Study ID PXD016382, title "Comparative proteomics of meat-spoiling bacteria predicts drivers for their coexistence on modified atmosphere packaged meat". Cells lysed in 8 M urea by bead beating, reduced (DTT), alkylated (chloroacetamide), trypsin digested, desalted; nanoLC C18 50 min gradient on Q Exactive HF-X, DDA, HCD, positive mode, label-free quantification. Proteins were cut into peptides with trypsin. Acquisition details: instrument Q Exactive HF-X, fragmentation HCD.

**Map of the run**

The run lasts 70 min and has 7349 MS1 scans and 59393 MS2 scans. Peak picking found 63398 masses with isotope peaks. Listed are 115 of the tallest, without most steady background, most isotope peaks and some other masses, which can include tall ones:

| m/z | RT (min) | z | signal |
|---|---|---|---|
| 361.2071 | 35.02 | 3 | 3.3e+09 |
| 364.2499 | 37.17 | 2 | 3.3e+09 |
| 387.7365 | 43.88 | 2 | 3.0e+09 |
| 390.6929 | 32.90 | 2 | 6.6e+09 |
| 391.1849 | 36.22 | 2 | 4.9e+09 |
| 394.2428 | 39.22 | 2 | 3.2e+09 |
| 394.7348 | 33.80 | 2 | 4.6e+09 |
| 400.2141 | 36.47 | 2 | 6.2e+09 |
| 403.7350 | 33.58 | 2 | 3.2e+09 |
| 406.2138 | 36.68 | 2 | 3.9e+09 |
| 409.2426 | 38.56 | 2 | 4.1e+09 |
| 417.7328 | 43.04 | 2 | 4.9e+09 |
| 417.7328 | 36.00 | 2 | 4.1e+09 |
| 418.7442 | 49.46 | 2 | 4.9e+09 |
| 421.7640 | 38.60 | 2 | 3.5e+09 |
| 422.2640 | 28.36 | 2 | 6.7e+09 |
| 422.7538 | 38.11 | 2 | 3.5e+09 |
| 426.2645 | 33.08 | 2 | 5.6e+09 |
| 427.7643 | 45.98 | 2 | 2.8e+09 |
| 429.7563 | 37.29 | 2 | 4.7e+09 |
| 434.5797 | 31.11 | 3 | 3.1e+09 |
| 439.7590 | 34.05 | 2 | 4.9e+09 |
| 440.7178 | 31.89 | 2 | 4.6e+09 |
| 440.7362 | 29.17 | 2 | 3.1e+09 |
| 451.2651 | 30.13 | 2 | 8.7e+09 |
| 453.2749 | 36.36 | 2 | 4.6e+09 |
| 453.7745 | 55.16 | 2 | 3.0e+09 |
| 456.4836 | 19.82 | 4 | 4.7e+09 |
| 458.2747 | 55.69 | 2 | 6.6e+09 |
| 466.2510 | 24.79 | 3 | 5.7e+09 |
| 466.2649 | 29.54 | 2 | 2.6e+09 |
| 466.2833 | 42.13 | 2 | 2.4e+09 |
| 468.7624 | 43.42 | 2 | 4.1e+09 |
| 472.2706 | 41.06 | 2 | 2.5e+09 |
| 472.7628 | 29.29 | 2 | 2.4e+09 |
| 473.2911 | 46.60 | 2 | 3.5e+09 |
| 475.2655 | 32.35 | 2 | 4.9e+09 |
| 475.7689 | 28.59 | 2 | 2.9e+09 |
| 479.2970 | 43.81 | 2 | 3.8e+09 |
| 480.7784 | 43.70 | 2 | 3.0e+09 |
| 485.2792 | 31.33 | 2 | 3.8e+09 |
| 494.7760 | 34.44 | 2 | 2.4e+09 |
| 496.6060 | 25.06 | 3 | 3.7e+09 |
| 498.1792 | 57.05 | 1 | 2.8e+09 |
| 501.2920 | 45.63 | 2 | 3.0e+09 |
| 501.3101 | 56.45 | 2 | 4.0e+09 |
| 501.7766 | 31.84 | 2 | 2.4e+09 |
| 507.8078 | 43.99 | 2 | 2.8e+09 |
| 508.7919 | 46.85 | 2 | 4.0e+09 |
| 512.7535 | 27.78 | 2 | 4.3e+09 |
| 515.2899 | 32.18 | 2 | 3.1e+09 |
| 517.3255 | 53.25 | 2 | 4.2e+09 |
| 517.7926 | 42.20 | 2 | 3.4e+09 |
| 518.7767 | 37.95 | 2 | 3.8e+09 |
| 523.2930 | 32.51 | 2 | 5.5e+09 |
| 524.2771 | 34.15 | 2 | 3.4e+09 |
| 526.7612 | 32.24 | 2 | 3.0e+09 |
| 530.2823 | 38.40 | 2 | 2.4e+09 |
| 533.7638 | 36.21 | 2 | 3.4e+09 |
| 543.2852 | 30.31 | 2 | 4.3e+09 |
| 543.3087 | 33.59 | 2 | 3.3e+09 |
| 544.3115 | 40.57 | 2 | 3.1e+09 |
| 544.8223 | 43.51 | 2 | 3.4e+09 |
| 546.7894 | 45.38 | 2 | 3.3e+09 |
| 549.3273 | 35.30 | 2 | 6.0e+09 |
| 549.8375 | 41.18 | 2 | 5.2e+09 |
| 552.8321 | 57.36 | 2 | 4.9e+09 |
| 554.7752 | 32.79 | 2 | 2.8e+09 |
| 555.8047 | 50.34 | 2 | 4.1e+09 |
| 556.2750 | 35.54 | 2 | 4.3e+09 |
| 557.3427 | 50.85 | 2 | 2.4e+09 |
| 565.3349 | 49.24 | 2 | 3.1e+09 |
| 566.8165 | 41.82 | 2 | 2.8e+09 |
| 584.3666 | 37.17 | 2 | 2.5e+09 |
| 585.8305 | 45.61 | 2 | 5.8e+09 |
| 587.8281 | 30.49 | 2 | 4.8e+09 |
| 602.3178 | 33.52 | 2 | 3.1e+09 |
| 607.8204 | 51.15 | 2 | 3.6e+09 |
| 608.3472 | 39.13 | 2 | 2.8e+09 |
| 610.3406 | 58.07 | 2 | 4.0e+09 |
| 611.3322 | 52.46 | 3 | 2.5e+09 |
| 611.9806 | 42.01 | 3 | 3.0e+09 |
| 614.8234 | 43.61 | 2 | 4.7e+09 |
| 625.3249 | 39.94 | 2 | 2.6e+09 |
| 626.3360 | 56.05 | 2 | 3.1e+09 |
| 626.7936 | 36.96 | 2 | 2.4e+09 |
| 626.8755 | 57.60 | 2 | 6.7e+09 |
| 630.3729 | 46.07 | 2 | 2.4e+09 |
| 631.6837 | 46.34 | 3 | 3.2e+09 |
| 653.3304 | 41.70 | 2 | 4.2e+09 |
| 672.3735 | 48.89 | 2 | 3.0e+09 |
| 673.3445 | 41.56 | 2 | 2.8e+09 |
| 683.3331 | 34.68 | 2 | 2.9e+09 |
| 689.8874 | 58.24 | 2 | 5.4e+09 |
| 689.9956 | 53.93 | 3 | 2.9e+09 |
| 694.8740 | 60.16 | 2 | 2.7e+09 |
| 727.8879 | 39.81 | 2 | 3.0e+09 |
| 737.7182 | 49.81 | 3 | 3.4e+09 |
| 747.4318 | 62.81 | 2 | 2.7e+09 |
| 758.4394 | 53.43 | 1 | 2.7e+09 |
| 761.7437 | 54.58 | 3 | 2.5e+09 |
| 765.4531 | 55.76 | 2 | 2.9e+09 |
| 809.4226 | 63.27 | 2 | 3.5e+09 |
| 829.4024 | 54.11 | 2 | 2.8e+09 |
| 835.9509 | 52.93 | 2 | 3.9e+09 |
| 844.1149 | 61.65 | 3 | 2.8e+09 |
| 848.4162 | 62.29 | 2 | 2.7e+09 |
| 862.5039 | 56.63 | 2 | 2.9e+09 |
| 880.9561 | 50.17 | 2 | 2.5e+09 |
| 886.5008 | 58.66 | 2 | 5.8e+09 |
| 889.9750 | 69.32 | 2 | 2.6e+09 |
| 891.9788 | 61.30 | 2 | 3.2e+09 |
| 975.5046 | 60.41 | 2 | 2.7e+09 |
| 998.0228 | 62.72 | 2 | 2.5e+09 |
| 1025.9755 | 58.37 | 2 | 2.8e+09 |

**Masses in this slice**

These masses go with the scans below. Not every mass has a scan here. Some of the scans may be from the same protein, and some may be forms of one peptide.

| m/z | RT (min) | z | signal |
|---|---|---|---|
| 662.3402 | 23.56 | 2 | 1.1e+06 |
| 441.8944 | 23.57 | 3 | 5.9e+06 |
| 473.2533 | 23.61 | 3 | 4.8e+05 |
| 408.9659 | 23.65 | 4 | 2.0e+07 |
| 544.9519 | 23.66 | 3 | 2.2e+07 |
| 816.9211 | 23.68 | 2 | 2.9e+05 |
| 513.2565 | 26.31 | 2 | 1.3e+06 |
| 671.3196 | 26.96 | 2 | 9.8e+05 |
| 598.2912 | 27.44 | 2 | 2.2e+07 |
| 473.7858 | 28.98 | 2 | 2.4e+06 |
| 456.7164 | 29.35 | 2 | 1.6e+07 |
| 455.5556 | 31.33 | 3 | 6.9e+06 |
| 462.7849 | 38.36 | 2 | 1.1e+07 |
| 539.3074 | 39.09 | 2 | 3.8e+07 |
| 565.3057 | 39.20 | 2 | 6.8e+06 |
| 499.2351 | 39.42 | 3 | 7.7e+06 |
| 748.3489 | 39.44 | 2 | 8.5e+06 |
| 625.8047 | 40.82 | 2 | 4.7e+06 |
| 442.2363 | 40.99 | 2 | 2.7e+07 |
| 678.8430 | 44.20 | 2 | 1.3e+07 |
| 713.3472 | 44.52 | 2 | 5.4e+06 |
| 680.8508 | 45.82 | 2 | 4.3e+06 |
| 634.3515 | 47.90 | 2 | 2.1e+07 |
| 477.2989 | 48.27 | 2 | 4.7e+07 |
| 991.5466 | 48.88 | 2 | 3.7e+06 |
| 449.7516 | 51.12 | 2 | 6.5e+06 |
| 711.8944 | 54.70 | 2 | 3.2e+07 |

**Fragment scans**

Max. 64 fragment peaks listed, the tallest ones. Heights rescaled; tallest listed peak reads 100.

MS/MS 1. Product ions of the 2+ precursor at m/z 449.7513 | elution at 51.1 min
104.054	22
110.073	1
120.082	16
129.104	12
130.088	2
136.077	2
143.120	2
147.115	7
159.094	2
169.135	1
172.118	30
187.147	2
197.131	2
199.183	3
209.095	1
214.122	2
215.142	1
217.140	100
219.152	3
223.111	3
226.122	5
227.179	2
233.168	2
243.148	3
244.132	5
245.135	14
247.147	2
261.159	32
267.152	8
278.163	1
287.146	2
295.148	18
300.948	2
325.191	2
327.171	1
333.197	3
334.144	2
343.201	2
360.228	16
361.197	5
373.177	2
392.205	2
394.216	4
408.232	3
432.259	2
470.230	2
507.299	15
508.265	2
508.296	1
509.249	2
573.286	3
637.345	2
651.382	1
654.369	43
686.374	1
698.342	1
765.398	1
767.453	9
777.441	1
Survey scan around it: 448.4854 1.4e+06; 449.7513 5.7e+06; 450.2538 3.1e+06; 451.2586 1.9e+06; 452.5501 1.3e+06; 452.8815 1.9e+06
ID: MIFFVNK
How sure: almost certain
From: Glycosyltransferase (C122C_0280, A0A9Q3SXD2)
Peak labels: 104.05 = imm M, 120.08 = imm F, 129.10 = y1-H2O, 130.09 = y1-NH3, 147.12 = y1, 214.12 = int VN, 217.14 = a2, 219.15 = int FV-CO, 243.15 = y2-H2O, 244.13 = y2-NH3, 245.14 = b2, 247.15 = int FV, 261.16 = y2, 267.15 = int FF-CO, 295.15 = int FF, 343.20 = y3-NH3, 360.23 = y3, 392.21 = b3, 394.22 = int FFV, 408.23 = int IFF, 507.30 = y4, 508.27 = int FFVN, 637.35 = y5-NH3, 654.37 = y5, 767.45 = y6

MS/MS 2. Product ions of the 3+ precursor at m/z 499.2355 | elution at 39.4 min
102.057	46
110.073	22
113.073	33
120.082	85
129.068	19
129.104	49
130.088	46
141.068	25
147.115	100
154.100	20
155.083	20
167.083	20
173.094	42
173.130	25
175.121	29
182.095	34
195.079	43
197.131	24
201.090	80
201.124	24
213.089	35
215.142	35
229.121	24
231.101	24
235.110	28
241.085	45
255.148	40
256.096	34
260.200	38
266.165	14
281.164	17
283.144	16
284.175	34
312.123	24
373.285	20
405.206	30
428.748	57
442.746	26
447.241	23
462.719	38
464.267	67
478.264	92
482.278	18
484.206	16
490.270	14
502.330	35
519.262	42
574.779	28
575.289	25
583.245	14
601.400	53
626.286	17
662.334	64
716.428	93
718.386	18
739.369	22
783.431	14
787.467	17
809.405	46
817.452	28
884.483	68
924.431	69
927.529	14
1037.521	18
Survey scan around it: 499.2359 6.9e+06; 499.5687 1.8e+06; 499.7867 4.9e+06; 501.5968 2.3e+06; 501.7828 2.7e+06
ID: EEAEIDFSQYHK
How sure: almost certain
From: DNA topoisomerase III (C122C_1421, A0ABM9V6D6)
Peak labels: 102.06 = a1, 110.07 = imm H, 120.08 = imm F, 129.10 = y1-H2O, 130.09 = y1-NH3, 147.12 = y1, 231.10 = a2, 241.09 = b2-H2O, 266.17 = y2-H2O, 284.18 = y2, 312.12 = b3-H2O, 405.21 = y6²⁺, 447.24 = y3, 462.72 = y7²⁺, 519.26 = y8²⁺, 574.78 = y9-H2O²⁺, 662.33 = y5, 809.41 = y6, 924.43 = y7, 1037.52 = y8

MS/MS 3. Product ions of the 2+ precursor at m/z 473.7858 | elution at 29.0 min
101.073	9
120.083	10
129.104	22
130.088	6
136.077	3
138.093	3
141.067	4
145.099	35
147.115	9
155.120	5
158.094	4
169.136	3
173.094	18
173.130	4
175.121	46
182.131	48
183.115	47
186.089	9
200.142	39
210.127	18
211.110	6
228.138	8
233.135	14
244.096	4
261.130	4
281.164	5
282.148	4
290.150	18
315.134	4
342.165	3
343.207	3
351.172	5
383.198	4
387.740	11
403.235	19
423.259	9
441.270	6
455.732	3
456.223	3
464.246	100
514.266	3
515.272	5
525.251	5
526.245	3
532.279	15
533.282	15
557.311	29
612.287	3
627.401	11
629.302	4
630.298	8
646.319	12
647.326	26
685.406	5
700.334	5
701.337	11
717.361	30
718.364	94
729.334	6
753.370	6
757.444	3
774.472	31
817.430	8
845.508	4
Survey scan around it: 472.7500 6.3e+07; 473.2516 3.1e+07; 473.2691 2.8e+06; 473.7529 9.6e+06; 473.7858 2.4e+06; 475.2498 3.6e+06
ID: TAFNRPLK
How sure: highly likely
From: DNA topoisomerase III (C122C_1421, A0ABM9V6D6)
Peak labels: 120.08 = imm F, 129.10 = y1-H2O, 130.09 = y1-NH3, 145.10 = a2, 147.12 = y1, 173.09 = b2, 387.74 = y6²⁺, 423.26 = y7²⁺, 627.40 = y5, 757.44 = y6-NH3, 774.47 = y6, 845.51 = y7
Probable second peptide in the scan: QVANELDR/2 at m/z 472.75, with 175.12 = y1, 228.14 = b2, 290.15 = y2, 403.24 = y3, 532.28 = y4, 646.32 = y5, 717.36 = y6

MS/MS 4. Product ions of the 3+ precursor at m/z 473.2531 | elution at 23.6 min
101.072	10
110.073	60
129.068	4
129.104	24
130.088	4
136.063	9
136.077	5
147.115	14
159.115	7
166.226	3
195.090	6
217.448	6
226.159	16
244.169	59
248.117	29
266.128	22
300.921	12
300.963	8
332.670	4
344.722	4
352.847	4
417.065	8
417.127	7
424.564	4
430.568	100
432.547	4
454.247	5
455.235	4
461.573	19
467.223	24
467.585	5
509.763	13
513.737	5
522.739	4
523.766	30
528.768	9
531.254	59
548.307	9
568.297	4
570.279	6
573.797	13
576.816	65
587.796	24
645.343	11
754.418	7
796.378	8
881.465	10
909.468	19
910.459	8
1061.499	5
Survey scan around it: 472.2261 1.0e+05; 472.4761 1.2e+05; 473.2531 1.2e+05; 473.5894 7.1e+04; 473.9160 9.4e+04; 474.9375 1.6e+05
ID: GAHGANRPGENLPK
How sure: almost certain
From: DNA topoisomerase III (C122C_1421, A0ABM9V6D6)
Peak labels: 101.07 = a2, 110.07 = imm H, 129.07 = b2, 129.10 = y1-H2O, 130.09 = y1-NH3, 147.12 = y1, 195.09 = int HG, 226.16 = y2-H2O, 244.17 = y2, 248.12 = b3-H2O, 266.13 = b3, 332.67 = b7²⁺, 430.57 = y12³⁺, 454.25 = y13³⁺, 522.74 = b11-NH3²⁺, 531.25 = b11²⁺, 548.31 = y10²⁺, 568.30 = y11-NH3²⁺, 576.82 = y11²⁺, 587.80 = b12²⁺, 645.34 = y12²⁺, 754.42 = y7, 1061.50 = b11

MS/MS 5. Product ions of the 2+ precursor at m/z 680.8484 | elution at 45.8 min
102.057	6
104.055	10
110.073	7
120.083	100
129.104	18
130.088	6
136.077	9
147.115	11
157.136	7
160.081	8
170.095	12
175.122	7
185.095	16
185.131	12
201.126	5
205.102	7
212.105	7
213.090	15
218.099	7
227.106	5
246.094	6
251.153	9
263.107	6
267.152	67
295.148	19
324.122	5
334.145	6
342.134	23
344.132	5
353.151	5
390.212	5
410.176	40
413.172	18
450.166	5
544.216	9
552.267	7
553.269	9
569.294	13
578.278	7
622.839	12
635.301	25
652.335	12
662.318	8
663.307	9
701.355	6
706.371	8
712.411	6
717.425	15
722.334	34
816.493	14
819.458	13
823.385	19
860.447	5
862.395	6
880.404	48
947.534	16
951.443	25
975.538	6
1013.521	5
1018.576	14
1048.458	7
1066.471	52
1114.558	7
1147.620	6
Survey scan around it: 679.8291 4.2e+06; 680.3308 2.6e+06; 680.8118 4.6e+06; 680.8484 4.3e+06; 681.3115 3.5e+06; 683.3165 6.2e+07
ID: DPEAMVAEELKK isolated at M+1
How sure: highly likely
From: DNA topoisomerase III (C122C_1421, A0ABM9V6D6)
Peak labels: 102.06 = imm E, 104.06 = imm M, 129.10 = y1-H2O, 130.09 = y1-NH3, 147.12 = y1, 185.10 = a2, 213.09 = b2, 324.12 = b3-H2O, 342.13 = b3, 413.17 = b4, 544.22 = b5, 622.84 = y11²⁺, 717.43 = y6, 816.49 = y7, 947.53 = y8, 1018.58 = y9, 1147.62 = y10

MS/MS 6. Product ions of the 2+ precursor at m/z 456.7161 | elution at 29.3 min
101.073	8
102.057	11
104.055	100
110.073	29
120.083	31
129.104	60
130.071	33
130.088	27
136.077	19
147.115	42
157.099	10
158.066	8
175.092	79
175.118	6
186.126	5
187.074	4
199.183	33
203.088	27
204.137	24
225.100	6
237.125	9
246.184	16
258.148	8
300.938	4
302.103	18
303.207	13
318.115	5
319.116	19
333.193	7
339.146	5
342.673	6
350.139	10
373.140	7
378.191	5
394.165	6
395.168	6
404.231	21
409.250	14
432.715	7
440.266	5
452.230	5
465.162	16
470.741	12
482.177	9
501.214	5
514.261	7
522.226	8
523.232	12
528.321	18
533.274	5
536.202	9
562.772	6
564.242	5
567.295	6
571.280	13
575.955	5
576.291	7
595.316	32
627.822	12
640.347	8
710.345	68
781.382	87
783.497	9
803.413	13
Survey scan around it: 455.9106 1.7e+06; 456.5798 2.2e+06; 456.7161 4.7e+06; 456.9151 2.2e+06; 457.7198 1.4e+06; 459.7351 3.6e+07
ID: MADGEYVK
How sure: almost certain
From: DNA topoisomerase III (C122C_1421, A0ABM9V6D6)
Peak labels: 102.06 = imm E, 104.06 = imm M, 129.10 = y1-H2O, 130.09 = y1-NH3, 136.08 = imm Y, 147.12 = y1, 175.09 = a2, 187.07 = int AD, 203.09 = b2, 246.18 = y2, 302.10 = int DGE, 318.12 = b3, 350.14 = int GEY, 373.14 = int ADGE, 409.25 = y3, 595.32 = y5, 710.35 = y6, 781.38 = y7

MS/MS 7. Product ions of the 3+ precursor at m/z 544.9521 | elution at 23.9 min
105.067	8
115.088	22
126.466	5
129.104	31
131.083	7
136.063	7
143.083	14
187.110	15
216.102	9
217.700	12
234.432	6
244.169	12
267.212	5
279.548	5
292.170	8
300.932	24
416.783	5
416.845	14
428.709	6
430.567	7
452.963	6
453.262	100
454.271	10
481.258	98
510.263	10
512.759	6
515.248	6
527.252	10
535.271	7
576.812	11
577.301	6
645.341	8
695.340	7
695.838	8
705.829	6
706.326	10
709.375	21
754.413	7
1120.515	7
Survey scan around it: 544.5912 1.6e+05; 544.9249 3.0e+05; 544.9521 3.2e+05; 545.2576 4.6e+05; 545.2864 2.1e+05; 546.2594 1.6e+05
Relative to scan 4, this peptide measures about 215.10 Da heavier. Shared peaks include that scan's y2, y7, y11²⁺ and y12²⁺. Moved by the same mass, divided by the ion's charge: scan 4's b12²⁺ to 695.34 (b14²⁺ here).
ID: SQGAHGANRPGENLPK
How sure: highly likely
From: DNA topoisomerase III (C122C_1421, A0ABM9V6D6)
Peak labels: 129.10 = y1-H2O, 216.10 = b2, 244.17 = y2, 454.27 = y4-NH3, 576.81 = y11²⁺, 645.34 = y12²⁺, 695.34 = b14²⁺, 695.84 = b14²⁺ 13C, 709.38 = y14²⁺, 754.41 = y7

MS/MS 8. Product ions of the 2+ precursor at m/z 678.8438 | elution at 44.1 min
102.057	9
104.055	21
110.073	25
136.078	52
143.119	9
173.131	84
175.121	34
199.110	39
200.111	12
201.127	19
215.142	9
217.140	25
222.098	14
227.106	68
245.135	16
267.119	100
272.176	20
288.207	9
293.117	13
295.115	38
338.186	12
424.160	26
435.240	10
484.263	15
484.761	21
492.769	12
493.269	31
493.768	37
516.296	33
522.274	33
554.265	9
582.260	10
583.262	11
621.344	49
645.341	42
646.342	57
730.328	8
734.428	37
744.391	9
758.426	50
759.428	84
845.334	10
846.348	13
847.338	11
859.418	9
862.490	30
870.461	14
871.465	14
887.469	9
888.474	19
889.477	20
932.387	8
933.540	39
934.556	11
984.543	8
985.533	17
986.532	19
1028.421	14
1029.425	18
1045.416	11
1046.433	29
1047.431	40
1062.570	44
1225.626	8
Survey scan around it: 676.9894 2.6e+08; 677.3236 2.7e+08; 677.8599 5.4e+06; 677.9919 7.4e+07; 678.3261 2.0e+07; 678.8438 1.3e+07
ID: MYEAQIVSYPR
How sure: almost certain
From: DNA topoisomerase III (C122C_1421, A0ABM9V6D6)
Peak labels: 102.06 = imm E, 104.06 = imm M, 136.08 = imm Y, 175.12 = y1, 267.12 = a2, 272.18 = y2, 295.12 = b2, 424.16 = b3, 435.24 = y3, 522.27 = y4, 621.34 = y5, 734.43 = y6, 862.49 = y7, 1062.57 = y9, 1225.63 = y10

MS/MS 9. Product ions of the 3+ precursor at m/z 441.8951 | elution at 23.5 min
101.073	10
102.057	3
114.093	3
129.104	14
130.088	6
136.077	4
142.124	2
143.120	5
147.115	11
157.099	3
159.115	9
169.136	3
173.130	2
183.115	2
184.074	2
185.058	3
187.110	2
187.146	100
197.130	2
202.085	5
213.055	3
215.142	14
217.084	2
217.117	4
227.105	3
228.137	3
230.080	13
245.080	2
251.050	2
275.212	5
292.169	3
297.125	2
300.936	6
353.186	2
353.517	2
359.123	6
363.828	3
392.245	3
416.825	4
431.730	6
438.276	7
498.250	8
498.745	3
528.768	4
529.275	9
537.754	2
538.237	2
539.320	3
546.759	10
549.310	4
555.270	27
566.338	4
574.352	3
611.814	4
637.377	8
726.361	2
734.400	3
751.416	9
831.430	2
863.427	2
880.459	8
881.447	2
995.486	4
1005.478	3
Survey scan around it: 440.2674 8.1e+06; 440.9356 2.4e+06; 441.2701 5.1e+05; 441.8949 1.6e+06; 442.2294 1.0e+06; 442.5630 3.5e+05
ID: TLNDENAQYKK
How sure: almost certain
From: UDP-N-acetylmuramate--alanine ligase (C122C_0343, A0A9Q3SWS0)
Peak labels: 101.07 = imm Q, 102.06 = imm E, 129.10 = y1-H2O, 130.09 = y1-NH3, 136.08 = imm Y, 147.12 = y1, 187.15 = a2, 197.13 = b2-H2O, 202.09 = int ND-CO, 215.14 = b2, 217.08 = int DE-CO, 228.14 = int LN, 230.08 = int ND, 245.08 = int DE, 275.21 = y2, 292.17 = int YK, 359.12 = int NDE, 431.73 = y7-H2O²⁺, 438.28 = y3, 498.25 = y8²⁺, 546.76 = y9-NH3²⁺, 549.31 = y4-NH3, 555.27 = y9²⁺, 566.34 = y4, 611.81 = y10²⁺, 637.38 = y5, 734.40 = y6-NH3, 751.42 = y6, 863.43 = y7-NH3, 880.46 = y7, 995.49 = y8

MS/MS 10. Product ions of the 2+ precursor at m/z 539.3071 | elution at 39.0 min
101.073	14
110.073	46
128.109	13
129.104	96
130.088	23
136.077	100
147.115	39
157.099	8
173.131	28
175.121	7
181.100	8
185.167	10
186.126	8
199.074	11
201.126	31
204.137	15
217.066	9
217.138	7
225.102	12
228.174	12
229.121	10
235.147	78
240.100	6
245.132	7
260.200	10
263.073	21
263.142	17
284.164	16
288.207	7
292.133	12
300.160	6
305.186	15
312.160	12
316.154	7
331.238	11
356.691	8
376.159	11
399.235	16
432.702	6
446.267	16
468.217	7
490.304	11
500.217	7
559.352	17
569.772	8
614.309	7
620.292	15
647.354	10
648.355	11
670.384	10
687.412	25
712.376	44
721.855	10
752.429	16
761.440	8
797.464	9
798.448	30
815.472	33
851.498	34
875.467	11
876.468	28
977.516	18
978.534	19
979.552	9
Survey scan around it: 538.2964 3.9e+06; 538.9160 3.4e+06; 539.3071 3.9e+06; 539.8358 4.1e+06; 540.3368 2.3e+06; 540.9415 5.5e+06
ID: VYQQLDAIK
How sure: almost certain
From: DNA topoisomerase III (C122C_1421, A0ABM9V6D6)
Peak labels: 101.07 = imm Q, 129.10 = y1-H2O, 130.09 = y1-NH3, 136.08 = imm Y, 147.12 = y1, 235.15 = a2, 245.13 = b2-H2O, 260.20 = y2, 263.14 = b2, 300.16 = int LDA, 331.24 = y3, 399.24 = y7-H2O²⁺, 446.27 = y4, 559.35 = y5, 670.38 = y6-NH3, 687.41 = y6, 797.46 = y7-H2O, 798.45 = y7-NH3, 815.47 = y7, 978.53 = y8

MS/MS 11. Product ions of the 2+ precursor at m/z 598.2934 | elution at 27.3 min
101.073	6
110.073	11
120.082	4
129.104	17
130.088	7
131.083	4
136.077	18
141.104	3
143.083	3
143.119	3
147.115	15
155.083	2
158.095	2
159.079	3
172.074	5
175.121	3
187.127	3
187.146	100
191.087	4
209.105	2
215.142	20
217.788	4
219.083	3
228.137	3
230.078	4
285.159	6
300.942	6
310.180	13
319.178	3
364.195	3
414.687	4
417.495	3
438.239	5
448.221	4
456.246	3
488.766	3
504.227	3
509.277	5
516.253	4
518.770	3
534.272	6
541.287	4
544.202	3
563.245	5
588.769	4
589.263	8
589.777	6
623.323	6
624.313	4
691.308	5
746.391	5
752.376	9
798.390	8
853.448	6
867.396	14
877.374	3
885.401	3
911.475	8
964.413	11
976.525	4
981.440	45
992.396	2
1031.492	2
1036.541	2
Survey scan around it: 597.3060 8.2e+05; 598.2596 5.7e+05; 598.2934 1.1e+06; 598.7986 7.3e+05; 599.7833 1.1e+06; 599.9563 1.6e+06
Relative to scan 9, this peptide measures about 128.09 Da lighter. The peaks in common include that scan's b2 and y1. Moved by the same mass: scan 9's y3 to 310.18 (y2 here), y4 to 438.24 (y3 here), y5 to 509.28 (y4 here), y6 to 623.32 (y5 here), y8 to 867.40 (y7 here).
ID: TLNDENAQYK
How sure: almost certain
From: UDP-N-acetylmuramate--alanine ligase (C122C_0343, A0A9Q3SWS0)
Peak labels: 101.07 = imm Q, 129.10 = y1-H2O, 130.09 = y1-NH3, 136.08 = imm Y, 147.12 = y1, 187.15 = a2, 215.14 = b2, 228.14 = int LN, 230.08 = int ND, 310.18 = y2, 438.24 = y3, 509.28 = y4, 589.78 = prec-NH3²⁺, 623.32 = y5, 867.40 = y7, 964.41 = y8-NH3, 981.44 = y8

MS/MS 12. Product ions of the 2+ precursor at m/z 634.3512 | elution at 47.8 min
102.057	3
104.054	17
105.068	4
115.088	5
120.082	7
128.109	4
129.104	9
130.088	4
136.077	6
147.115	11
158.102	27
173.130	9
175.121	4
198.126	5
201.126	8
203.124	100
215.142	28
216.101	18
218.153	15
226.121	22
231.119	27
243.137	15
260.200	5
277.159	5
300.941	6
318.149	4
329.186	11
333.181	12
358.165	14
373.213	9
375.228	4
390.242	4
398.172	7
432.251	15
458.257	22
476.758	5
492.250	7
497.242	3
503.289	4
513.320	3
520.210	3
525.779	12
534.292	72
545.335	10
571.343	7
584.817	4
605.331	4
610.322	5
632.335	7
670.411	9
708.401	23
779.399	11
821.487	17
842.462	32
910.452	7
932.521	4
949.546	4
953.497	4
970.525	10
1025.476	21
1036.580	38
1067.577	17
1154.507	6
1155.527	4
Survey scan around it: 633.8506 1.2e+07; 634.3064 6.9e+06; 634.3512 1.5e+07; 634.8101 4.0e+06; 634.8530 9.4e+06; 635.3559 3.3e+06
ID: VTPQGDVIPWR
How sure: almost certain
From: DNA topoisomerase III (C122C_1421, A0ABM9V6D6)
Peak labels: 173.13 = a2, 175.12 = y1, 201.13 = b2, 398.17 = int PQGD, 458.26 = y3, 476.76 = y8-H2O²⁺, 497.24 = int PQGDV, 525.78 = y9-NH3²⁺, 534.29 = y9²⁺, 571.34 = y4, 584.82 = y10²⁺, 670.41 = y5, 842.46 = y7, 953.50 = y8-NH3, 970.53 = y8, 1067.58 = y9

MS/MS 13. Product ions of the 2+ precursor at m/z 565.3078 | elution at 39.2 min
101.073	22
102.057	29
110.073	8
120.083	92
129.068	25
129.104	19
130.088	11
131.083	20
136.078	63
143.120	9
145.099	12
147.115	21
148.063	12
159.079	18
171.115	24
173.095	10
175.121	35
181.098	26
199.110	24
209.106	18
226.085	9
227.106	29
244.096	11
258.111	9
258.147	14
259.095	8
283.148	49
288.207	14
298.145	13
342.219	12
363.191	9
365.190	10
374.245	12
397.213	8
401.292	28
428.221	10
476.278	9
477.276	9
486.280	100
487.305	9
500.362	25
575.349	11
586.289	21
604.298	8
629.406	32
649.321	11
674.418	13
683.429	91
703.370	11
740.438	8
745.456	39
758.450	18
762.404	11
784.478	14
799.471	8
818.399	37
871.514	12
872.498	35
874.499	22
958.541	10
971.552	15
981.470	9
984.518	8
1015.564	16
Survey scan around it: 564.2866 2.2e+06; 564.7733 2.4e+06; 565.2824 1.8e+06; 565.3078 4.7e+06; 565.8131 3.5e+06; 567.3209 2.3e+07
ID: GAENEEVLIR
How sure: highly likely
From: Glycosyltransferase (C122C_0280, A0A9Q3SXD2)
Peak labels: 101.07 = a2, 102.06 = imm E, 129.07 = b2, 175.12 = y1, 258.11 = b3, 288.21 = y2, 401.29 = y3, 500.36 = y4, 629.41 = y5, 740.44 = y6-H2O, 758.45 = y6, 872.50 = y7, 984.52 = y8-NH3

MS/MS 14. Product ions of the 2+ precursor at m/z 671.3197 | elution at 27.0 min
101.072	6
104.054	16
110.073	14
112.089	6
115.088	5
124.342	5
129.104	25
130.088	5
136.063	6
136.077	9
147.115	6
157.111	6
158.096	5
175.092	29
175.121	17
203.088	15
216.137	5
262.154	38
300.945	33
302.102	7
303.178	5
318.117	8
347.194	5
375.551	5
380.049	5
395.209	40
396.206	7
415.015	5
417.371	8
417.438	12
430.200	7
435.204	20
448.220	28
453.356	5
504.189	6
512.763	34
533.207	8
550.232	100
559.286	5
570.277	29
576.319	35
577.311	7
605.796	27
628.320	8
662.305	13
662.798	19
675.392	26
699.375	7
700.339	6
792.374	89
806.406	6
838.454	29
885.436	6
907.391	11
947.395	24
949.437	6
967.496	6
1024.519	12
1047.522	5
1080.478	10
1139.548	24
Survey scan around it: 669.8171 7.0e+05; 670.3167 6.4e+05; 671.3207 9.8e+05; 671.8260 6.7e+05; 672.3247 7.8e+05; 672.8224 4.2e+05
Against scan 6, the neutral mass is about 429.21 Da heavier. Shared peaks include scan 6's b2 and b3. Shifted by that mass: scan 6's y1 to 576.32 (y5 here), y2 to 675.39 (y6 here), y3 to 838.45 (y7 here), y5 to 1024.52 (y9 here), y6 to 1139.55 (y10 here).
ID: MADGEYVKGESR
How sure: almost certain
From: DNA topoisomerase III (C122C_1421, A0ABM9V6D6)
Peak labels: 104.05 = imm M, 112.09 = imm R-NH3, 136.08 = imm Y, 157.11 = y1-H2O, 158.10 = y1-NH3, 175.09 = a2, 175.12 = y1, 203.09 = b2, 262.15 = y2, 302.10 = int DGE, 318.12 = b3, 448.22 = y4, 512.76 = y9²⁺, 559.29 = y5-NH3, 570.28 = y10²⁺, 576.32 = y5, 605.80 = y11²⁺, 662.31 = prec-H2O²⁺, 662.80 = prec-NH3²⁺, 675.39 = y6, 838.45 = y7, 967.50 = y8, 1024.52 = y9, 1080.48 = b10, 1139.55 = y10

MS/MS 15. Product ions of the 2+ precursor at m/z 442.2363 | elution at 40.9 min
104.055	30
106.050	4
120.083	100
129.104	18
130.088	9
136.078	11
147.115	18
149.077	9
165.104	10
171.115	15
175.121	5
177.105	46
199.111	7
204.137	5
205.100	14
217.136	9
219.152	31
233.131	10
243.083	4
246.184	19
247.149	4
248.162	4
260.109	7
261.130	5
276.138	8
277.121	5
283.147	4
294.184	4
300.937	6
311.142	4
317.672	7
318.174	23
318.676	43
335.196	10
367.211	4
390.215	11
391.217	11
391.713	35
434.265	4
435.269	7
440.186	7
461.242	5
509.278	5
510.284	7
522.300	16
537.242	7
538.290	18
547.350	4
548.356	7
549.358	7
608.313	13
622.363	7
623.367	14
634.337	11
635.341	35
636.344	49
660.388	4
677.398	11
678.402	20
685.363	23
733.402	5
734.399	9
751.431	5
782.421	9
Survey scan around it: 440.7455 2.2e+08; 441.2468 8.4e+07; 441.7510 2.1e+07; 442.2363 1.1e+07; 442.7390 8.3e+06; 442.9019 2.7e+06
ID: TPYFEVK
How sure: almost certain
From: DNA topoisomerase III (C122C_1421, A0ABM9V6D6)
Peak labels: 120.08 = imm F, 129.10 = y1-H2O, 130.09 = y1-NH3, 136.08 = imm Y, 147.12 = y1, 171.12 = a2, 199.11 = b2, 246.18 = y2, 391.71 = y6²⁺, 440.19 = int YFE, 522.30 = y4, 537.24 = int PYFE, 685.36 = y5, 782.42 = y6

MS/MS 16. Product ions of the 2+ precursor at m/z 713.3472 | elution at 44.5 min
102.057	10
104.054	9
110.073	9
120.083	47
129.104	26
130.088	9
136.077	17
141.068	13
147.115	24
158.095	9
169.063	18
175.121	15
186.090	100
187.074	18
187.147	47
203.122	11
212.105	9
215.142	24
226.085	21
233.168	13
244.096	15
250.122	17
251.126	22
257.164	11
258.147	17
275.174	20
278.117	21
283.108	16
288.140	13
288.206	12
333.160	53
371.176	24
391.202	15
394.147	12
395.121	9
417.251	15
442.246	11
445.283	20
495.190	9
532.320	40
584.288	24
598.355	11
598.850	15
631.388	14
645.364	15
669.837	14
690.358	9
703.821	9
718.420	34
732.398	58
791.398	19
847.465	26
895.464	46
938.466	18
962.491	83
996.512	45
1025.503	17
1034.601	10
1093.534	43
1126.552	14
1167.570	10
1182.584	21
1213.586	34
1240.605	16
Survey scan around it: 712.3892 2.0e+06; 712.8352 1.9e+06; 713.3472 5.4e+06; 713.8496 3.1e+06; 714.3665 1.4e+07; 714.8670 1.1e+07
ID: ANFMDESVSGIQK
How sure: almost certain
From: DNA topoisomerase III (C122C_1421, A0ABM9V6D6)
Peak labels: 102.06 = imm E, 104.05 = imm M, 120.08 = imm F, 129.10 = y1-H2O, 130.09 = y1-NH3, 147.12 = y1, 158.10 = a2, 169.06 = b2-NH3, 186.09 = b2, 257.16 = y2-H2O, 258.15 = y2-NH3, 275.17 = y2, 333.16 = b3, 394.15 = int FMD, 445.28 = y4, 532.32 = y5, 631.39 = y6, 718.42 = y7, 847.47 = y8, 962.49 = y9, 1093.53 = y10, 1240.61 = y11
Probable second peptide in the scan: ENGETYSLDELR/2 at m/z 713.34, with 175.12 = y1, 244.10 = b2, 288.21 = y2, 417.25 = y3, 645.36 = y5, 732.40 = y6, 895.46 = y7, 996.51 = y8, 1182.58 = y10

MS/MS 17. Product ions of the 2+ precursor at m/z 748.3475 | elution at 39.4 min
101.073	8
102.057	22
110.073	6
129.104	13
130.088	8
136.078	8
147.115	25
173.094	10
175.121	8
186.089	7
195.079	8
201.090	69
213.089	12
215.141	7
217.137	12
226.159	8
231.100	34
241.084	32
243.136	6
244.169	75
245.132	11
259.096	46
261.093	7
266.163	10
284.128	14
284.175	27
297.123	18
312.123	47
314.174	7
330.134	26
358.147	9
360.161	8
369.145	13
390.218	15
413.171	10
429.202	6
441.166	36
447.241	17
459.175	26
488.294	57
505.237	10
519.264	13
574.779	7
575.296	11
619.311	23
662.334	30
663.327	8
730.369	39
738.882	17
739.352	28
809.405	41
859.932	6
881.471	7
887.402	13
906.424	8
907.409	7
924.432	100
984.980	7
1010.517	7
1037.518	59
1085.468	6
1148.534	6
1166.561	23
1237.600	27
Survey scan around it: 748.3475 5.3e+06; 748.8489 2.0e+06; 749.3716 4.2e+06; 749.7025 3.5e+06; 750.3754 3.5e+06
Same neutral mass as scan 2, at another charge and at about the same time. Recurring here: scan 2's y1, y2, y3, y5, y6, y7, y8 and y8²⁺.
ID: EEAEIDFSQYHK
How sure: almost certain
From: DNA topoisomerase III (C122C_1421, A0ABM9V6D6)
Peak labels: 101.07 = imm Q, 102.06 = a1, 110.07 = imm H, 129.10 = y1-H2O, 130.09 = y1-NH3, 136.08 = imm Y, 147.12 = y1, 173.09 = int EA-CO, 201.09 = int EA, 215.14 = int EI-CO, 231.10 = a2, 241.08 = b2-H2O, 243.14 = int EI, 259.10 = b2, 266.16 = y2-H2O, 284.18 = y2, 312.12 = b3-H2O, 314.17 = int AEI, 330.13 = b3, 429.20 = int AEID, 441.17 = b4-H2O, 447.24 = y3, 459.18 = b4, 505.24 = int EIDF, 519.26 = y8²⁺, 574.78 = y9-H2O²⁺, 575.30 = y4, 662.33 = y5, 809.41 = y6, 906.42 = y7-H2O, 907.41 = y7-NH3, 924.43 = y7, 1037.52 = y8, 1166.56 = y9, 1237.60 = y10

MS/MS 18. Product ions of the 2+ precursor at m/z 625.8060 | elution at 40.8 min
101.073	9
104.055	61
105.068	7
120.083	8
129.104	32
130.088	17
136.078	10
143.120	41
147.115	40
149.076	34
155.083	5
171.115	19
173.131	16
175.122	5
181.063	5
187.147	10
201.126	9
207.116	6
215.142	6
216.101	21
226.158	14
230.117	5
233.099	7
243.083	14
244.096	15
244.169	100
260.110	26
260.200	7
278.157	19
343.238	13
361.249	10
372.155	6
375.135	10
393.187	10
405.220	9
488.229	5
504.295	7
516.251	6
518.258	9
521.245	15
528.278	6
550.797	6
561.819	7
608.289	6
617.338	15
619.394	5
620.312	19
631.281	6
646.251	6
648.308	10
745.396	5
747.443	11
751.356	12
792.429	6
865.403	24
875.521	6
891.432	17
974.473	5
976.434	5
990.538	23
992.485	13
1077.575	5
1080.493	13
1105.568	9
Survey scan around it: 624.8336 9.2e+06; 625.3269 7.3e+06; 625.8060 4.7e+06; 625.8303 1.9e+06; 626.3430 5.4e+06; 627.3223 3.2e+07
ID: GLSQNMVQDMK
How sure: almost certain
From: Glycosyltransferase (C122C_0280, A0A9Q3SXD2)
Peak labels: 101.07 = imm Q, 104.06 = imm M, 129.10 = y1-H2O, 130.09 = y1-NH3, 143.12 = a2, 147.12 = y1, 171.12 = b2, 278.16 = y2, 393.19 = y3, 488.23 = y8-H2O²⁺, 521.25 = y4, 620.31 = y5, 751.36 = y6, 865.40 = y7, 976.43 = y8-NH3, 1080.49 = y9
Probable second peptide in the scan: ERFETLDTLK/2 at m/z 626.34, with 260.20 = y2, 361.25 = y3, 891.43 = b7, 992.49 = b8, 1105.57 = b9

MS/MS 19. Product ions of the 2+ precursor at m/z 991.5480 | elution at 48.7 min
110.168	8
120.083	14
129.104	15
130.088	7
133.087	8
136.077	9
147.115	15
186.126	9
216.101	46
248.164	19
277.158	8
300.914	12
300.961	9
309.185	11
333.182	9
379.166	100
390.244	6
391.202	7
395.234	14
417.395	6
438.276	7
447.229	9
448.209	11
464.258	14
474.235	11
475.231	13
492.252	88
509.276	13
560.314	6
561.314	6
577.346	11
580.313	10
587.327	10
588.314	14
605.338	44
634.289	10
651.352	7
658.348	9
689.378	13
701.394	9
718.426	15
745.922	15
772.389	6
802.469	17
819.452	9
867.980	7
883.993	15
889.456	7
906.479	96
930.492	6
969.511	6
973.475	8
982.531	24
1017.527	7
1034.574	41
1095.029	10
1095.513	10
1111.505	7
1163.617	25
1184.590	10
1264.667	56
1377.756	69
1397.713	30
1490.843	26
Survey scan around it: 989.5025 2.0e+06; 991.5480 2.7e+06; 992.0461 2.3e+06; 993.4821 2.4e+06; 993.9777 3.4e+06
ID: TNYLILTEKPSAAANFTK
How sure: almost certain
From: DNA topoisomerase III (C122C_1421, A0ABM9V6D6)
Peak labels: 120.08 = imm F, 129.10 = y1-H2O, 130.09 = y1-NH3, 136.08 = imm Y, 147.12 = y1, 216.10 = b2, 248.16 = y2, 277.16 = int YL, 379.17 = b3, 390.24 = int YLI, 391.20 = int NYL, 395.23 = y3, 464.26 = a4, 474.24 = b4-H2O, 475.23 = b4-NH3, 492.25 = b4, 509.28 = y4, 577.35 = a5, 580.31 = y5, 587.33 = b10²⁺, 588.31 = b5-NH3, 605.34 = b5, 651.35 = y6, 689.38 = y13²⁺, 701.39 = b6-NH3, 718.43 = b6, 745.92 = y14²⁺, 802.47 = y15²⁺, 867.98 = b16²⁺, 883.99 = y16²⁺, 889.46 = y9-NH3, 906.48 = y9, 930.49 = b8-H2O, 982.53 = prec-H2O²⁺, 1034.57 = y10, 1163.62 = y11, 1264.67 = y12, 1377.76 = y13, 1490.84 = y14

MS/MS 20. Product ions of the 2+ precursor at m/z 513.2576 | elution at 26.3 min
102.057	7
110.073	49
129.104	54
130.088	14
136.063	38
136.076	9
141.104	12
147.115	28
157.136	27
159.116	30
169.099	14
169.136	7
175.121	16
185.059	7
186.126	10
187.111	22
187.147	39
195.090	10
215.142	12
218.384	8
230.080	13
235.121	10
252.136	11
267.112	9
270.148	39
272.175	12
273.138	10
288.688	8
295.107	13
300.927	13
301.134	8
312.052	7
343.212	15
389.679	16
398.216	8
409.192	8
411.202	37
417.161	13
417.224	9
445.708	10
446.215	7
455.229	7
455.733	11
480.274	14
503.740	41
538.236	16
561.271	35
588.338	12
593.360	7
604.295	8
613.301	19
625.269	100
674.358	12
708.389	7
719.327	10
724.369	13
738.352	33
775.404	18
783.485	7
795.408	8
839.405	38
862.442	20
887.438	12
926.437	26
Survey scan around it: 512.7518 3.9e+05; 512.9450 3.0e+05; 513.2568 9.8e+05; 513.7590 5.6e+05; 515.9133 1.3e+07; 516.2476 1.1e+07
ID: VSTLSEM[Oxidation]SR
How sure: almost certain
From: DNA topoisomerase III (C122C_1421, A0ABM9V6D6)
Peak labels: 102.06 = imm E, 159.12 = a2, 169.10 = b2-H2O, 175.12 = y1, 187.11 = b2, 270.15 = b3-H2O, 409.19 = y3, 411.20 = y7-H2O²⁺, 538.24 = y4, 561.27 = y5-CH4SO, 625.27 = y5, 674.36 = y6-CH4SO, 738.35 = y6, 775.40 = y7-CH4SO, 839.41 = y7, 862.44 = y8-CH4SO, 926.44 = y8

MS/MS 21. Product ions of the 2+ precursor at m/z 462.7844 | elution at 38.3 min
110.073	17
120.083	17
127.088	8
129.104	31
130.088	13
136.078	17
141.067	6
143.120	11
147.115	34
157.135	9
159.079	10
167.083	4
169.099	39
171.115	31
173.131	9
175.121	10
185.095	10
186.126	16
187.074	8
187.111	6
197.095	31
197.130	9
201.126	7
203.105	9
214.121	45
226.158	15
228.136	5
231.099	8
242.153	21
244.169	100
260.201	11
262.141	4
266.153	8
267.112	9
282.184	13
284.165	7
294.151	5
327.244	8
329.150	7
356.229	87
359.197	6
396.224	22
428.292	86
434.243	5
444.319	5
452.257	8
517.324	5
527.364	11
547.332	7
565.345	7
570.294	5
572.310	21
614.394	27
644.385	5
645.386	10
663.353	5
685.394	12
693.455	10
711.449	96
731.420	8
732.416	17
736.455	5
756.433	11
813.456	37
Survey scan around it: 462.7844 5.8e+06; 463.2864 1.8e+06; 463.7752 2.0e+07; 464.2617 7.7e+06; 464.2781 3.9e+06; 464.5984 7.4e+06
ID: unknown

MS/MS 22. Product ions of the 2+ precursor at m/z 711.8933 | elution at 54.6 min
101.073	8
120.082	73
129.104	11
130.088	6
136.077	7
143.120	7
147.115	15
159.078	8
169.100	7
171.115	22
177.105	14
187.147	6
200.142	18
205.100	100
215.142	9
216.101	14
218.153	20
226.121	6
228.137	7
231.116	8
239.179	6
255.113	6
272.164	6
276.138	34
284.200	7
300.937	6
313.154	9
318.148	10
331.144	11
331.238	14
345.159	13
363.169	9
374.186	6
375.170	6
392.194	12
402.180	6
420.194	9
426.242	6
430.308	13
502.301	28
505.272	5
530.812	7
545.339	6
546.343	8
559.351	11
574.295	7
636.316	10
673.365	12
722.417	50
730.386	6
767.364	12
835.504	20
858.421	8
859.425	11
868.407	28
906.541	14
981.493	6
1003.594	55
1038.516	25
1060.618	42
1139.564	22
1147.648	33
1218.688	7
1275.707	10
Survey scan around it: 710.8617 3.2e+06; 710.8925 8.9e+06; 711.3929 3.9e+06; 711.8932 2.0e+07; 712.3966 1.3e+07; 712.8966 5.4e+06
ID: FGASGPAIYEVLAK
How sure: almost certain
From: DNA topoisomerase III (C122C_1421, A0ABM9V6D6)
Peak labels: 120.08 = imm F, 129.10 = y1-H2O, 130.09 = y1-NH3, 136.08 = imm Y, 147.12 = y1, 159.08 = int AS, 169.10 = int PA, 177.11 = a2, 200.14 = y2-H2O, 205.10 = b2, 216.10 = int GAS, 218.15 = y2, 226.12 = int GPA, 276.14 = b3, 313.15 = int ASGP, 331.24 = y3, 345.16 = b4-H2O, 363.17 = b4, 402.18 = b5-H2O, 420.19 = b5, 430.31 = y4, 502.30 = y9²⁺, 505.27 = int IYEV, 530.81 = y10²⁺, 559.35 = y5, 574.30 = int PAIYE, 673.37 = int PAIYEV, 722.42 = y6, 835.50 = y7, 906.54 = y8, 1003.59 = y9, 1060.62 = y10, 1147.65 = y11, 1218.69 = y12, 1275.71 = y13
Probable second peptide in the scan: VALTGLTMAENFR/2 at m/z 711.88, with 171.12 = b2, 284.20 = b3, 636.32 = y5, 767.36 = y6, 868.41 = y7, 981.49 = y8, 1038.52 = y9, 1139.56 = y10

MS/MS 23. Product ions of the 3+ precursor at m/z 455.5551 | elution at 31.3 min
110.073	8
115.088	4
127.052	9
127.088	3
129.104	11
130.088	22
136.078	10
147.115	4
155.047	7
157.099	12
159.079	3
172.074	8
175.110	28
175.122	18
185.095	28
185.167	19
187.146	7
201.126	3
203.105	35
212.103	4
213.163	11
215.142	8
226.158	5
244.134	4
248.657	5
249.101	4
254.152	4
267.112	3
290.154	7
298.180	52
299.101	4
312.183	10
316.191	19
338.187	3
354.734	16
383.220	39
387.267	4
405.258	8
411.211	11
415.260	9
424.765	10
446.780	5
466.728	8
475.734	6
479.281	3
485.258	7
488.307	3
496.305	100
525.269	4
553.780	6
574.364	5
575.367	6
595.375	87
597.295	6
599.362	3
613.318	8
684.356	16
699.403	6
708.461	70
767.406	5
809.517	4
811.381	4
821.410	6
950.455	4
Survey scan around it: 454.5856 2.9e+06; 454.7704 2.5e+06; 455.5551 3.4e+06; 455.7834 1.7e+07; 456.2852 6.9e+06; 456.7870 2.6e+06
ID: GNSGVEHAQFYR
How sure: almost certain
From: Glycosyltransferase (C122C_0280, A0A9Q3SXD2)
Peak labels: 110.07 = imm H, 136.08 = imm Y, 155.05 = b2-NH3, 172.07 = b2, 175.12 = y1, 299.10 = b4-NH3, 338.19 = y2, 411.21 = y6²⁺, 466.73 = y7-H2O²⁺, 475.73 = y7²⁺, 485.26 = y3, 525.27 = y8²⁺, 553.78 = y9²⁺, 597.30 = y10²⁺, 613.32 = y4, 684.36 = y5, 821.41 = y6, 950.46 = y7
Probable second peptide in the scan: TTLVIAHR/2 at m/z 455.78, with 203.11 = b2, 312.18 = y2, 316.19 = b3, 383.22 = y3, 415.26 = b4, 496.31 = y4, 595.38 = y5, 708.46 = y6

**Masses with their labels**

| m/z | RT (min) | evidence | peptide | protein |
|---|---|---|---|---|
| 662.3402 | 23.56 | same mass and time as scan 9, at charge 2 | TLNDENAQYKK | UDP-N-acetylmuramate--alanine ligase (A0A9Q3SWS0) |
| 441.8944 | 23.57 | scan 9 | TLNDENAQYKK | UDP-N-acetylmuramate--alanine ligase (A0A9Q3SWS0) |
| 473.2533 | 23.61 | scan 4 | GAHGANRPGENLPK | DNA topoisomerase III (A0ABM9V6D6) |
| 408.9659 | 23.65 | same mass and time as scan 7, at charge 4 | SQGAHGANRPGENLPK | DNA topoisomerase III (A0ABM9V6D6) |
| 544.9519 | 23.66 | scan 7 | SQGAHGANRPGENLPK | DNA topoisomerase III (A0ABM9V6D6) |
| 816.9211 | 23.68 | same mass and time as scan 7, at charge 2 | SQGAHGANRPGENLPK | DNA topoisomerase III (A0ABM9V6D6) |
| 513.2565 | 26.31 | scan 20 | VSTLSEM[Oxidation]SR | DNA topoisomerase III (A0ABM9V6D6) |
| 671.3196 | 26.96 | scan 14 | MADGEYVKGESR | DNA topoisomerase III (A0ABM9V6D6) |
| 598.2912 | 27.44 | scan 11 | TLNDENAQYK | UDP-N-acetylmuramate--alanine ligase (A0A9Q3SWS0) |
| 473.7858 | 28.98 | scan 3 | TAFNRPLK | DNA topoisomerase III (A0ABM9V6D6) |
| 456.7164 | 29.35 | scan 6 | MADGEYVK | DNA topoisomerase III (A0ABM9V6D6) |
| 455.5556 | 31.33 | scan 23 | GNSGVEHAQFYR | Glycosyltransferase (A0A9Q3SXD2) |
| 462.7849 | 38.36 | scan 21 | unknown | - |
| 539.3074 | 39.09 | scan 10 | VYQQLDAIK | DNA topoisomerase III (A0ABM9V6D6) |
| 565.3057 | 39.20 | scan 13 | GAENEEVLIR | Glycosyltransferase (A0A9Q3SXD2) |
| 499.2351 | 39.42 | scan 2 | EEAEIDFSQYHK | DNA topoisomerase III (A0ABM9V6D6) |
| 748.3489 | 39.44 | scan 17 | EEAEIDFSQYHK | DNA topoisomerase III (A0ABM9V6D6) |
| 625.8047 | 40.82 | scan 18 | GLSQNMVQDMK | Glycosyltransferase (A0A9Q3SXD2) |
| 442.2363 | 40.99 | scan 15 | TPYFEVK | DNA topoisomerase III (A0ABM9V6D6) |
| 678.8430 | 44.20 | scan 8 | MYEAQIVSYPR | DNA topoisomerase III (A0ABM9V6D6) |
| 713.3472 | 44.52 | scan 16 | ANFMDESVSGIQK | DNA topoisomerase III (A0ABM9V6D6) |
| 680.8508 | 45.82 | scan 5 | DPEAMVAEELKK isolated at M+1 | DNA topoisomerase III (A0ABM9V6D6) |
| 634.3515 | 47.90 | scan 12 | VTPQGDVIPWR | DNA topoisomerase III (A0ABM9V6D6) |
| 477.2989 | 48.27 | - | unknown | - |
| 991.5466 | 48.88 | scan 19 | TNYLILTEKPSAAANFTK | DNA topoisomerase III (A0ABM9V6D6) |
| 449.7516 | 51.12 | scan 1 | MIFFVNK | Glycosyltransferase (A0A9Q3SXD2) |
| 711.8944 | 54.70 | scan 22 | FGASGPAIYEVLAK | DNA topoisomerase III (A0ABM9V6D6) |

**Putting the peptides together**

- Scans 1, 13, 18 and 23: 4 peptides of Glycosyltransferase (C122C_0280, A0A9Q3SXD2). These scans cover residues 1-7, 12-23, 198-207 and 364-374 of its 482 residues.
- Scans 2, 3, 4, 5, 6, 7, 8, 10, 12, 14, 15, 16, 17, 19, 20 and 22: 15 peptides of DNA topoisomerase III (C122C_1421, A0ABM9V6D6). These scans cover residues 15-32, 60-71, 158-170, 182-193, 233-241, 246-252, 264-274, 279-290, 335-345, 389-404, 412-425, 452-459 and 527-535 of its 706 residues.
- Scans 9 and 11: 2 peptides of UDP-N-acetylmuramate--alanine ligase (C122C_0343, A0A9Q3SWS0). These scans cover residues 16-26 of its 47 residues.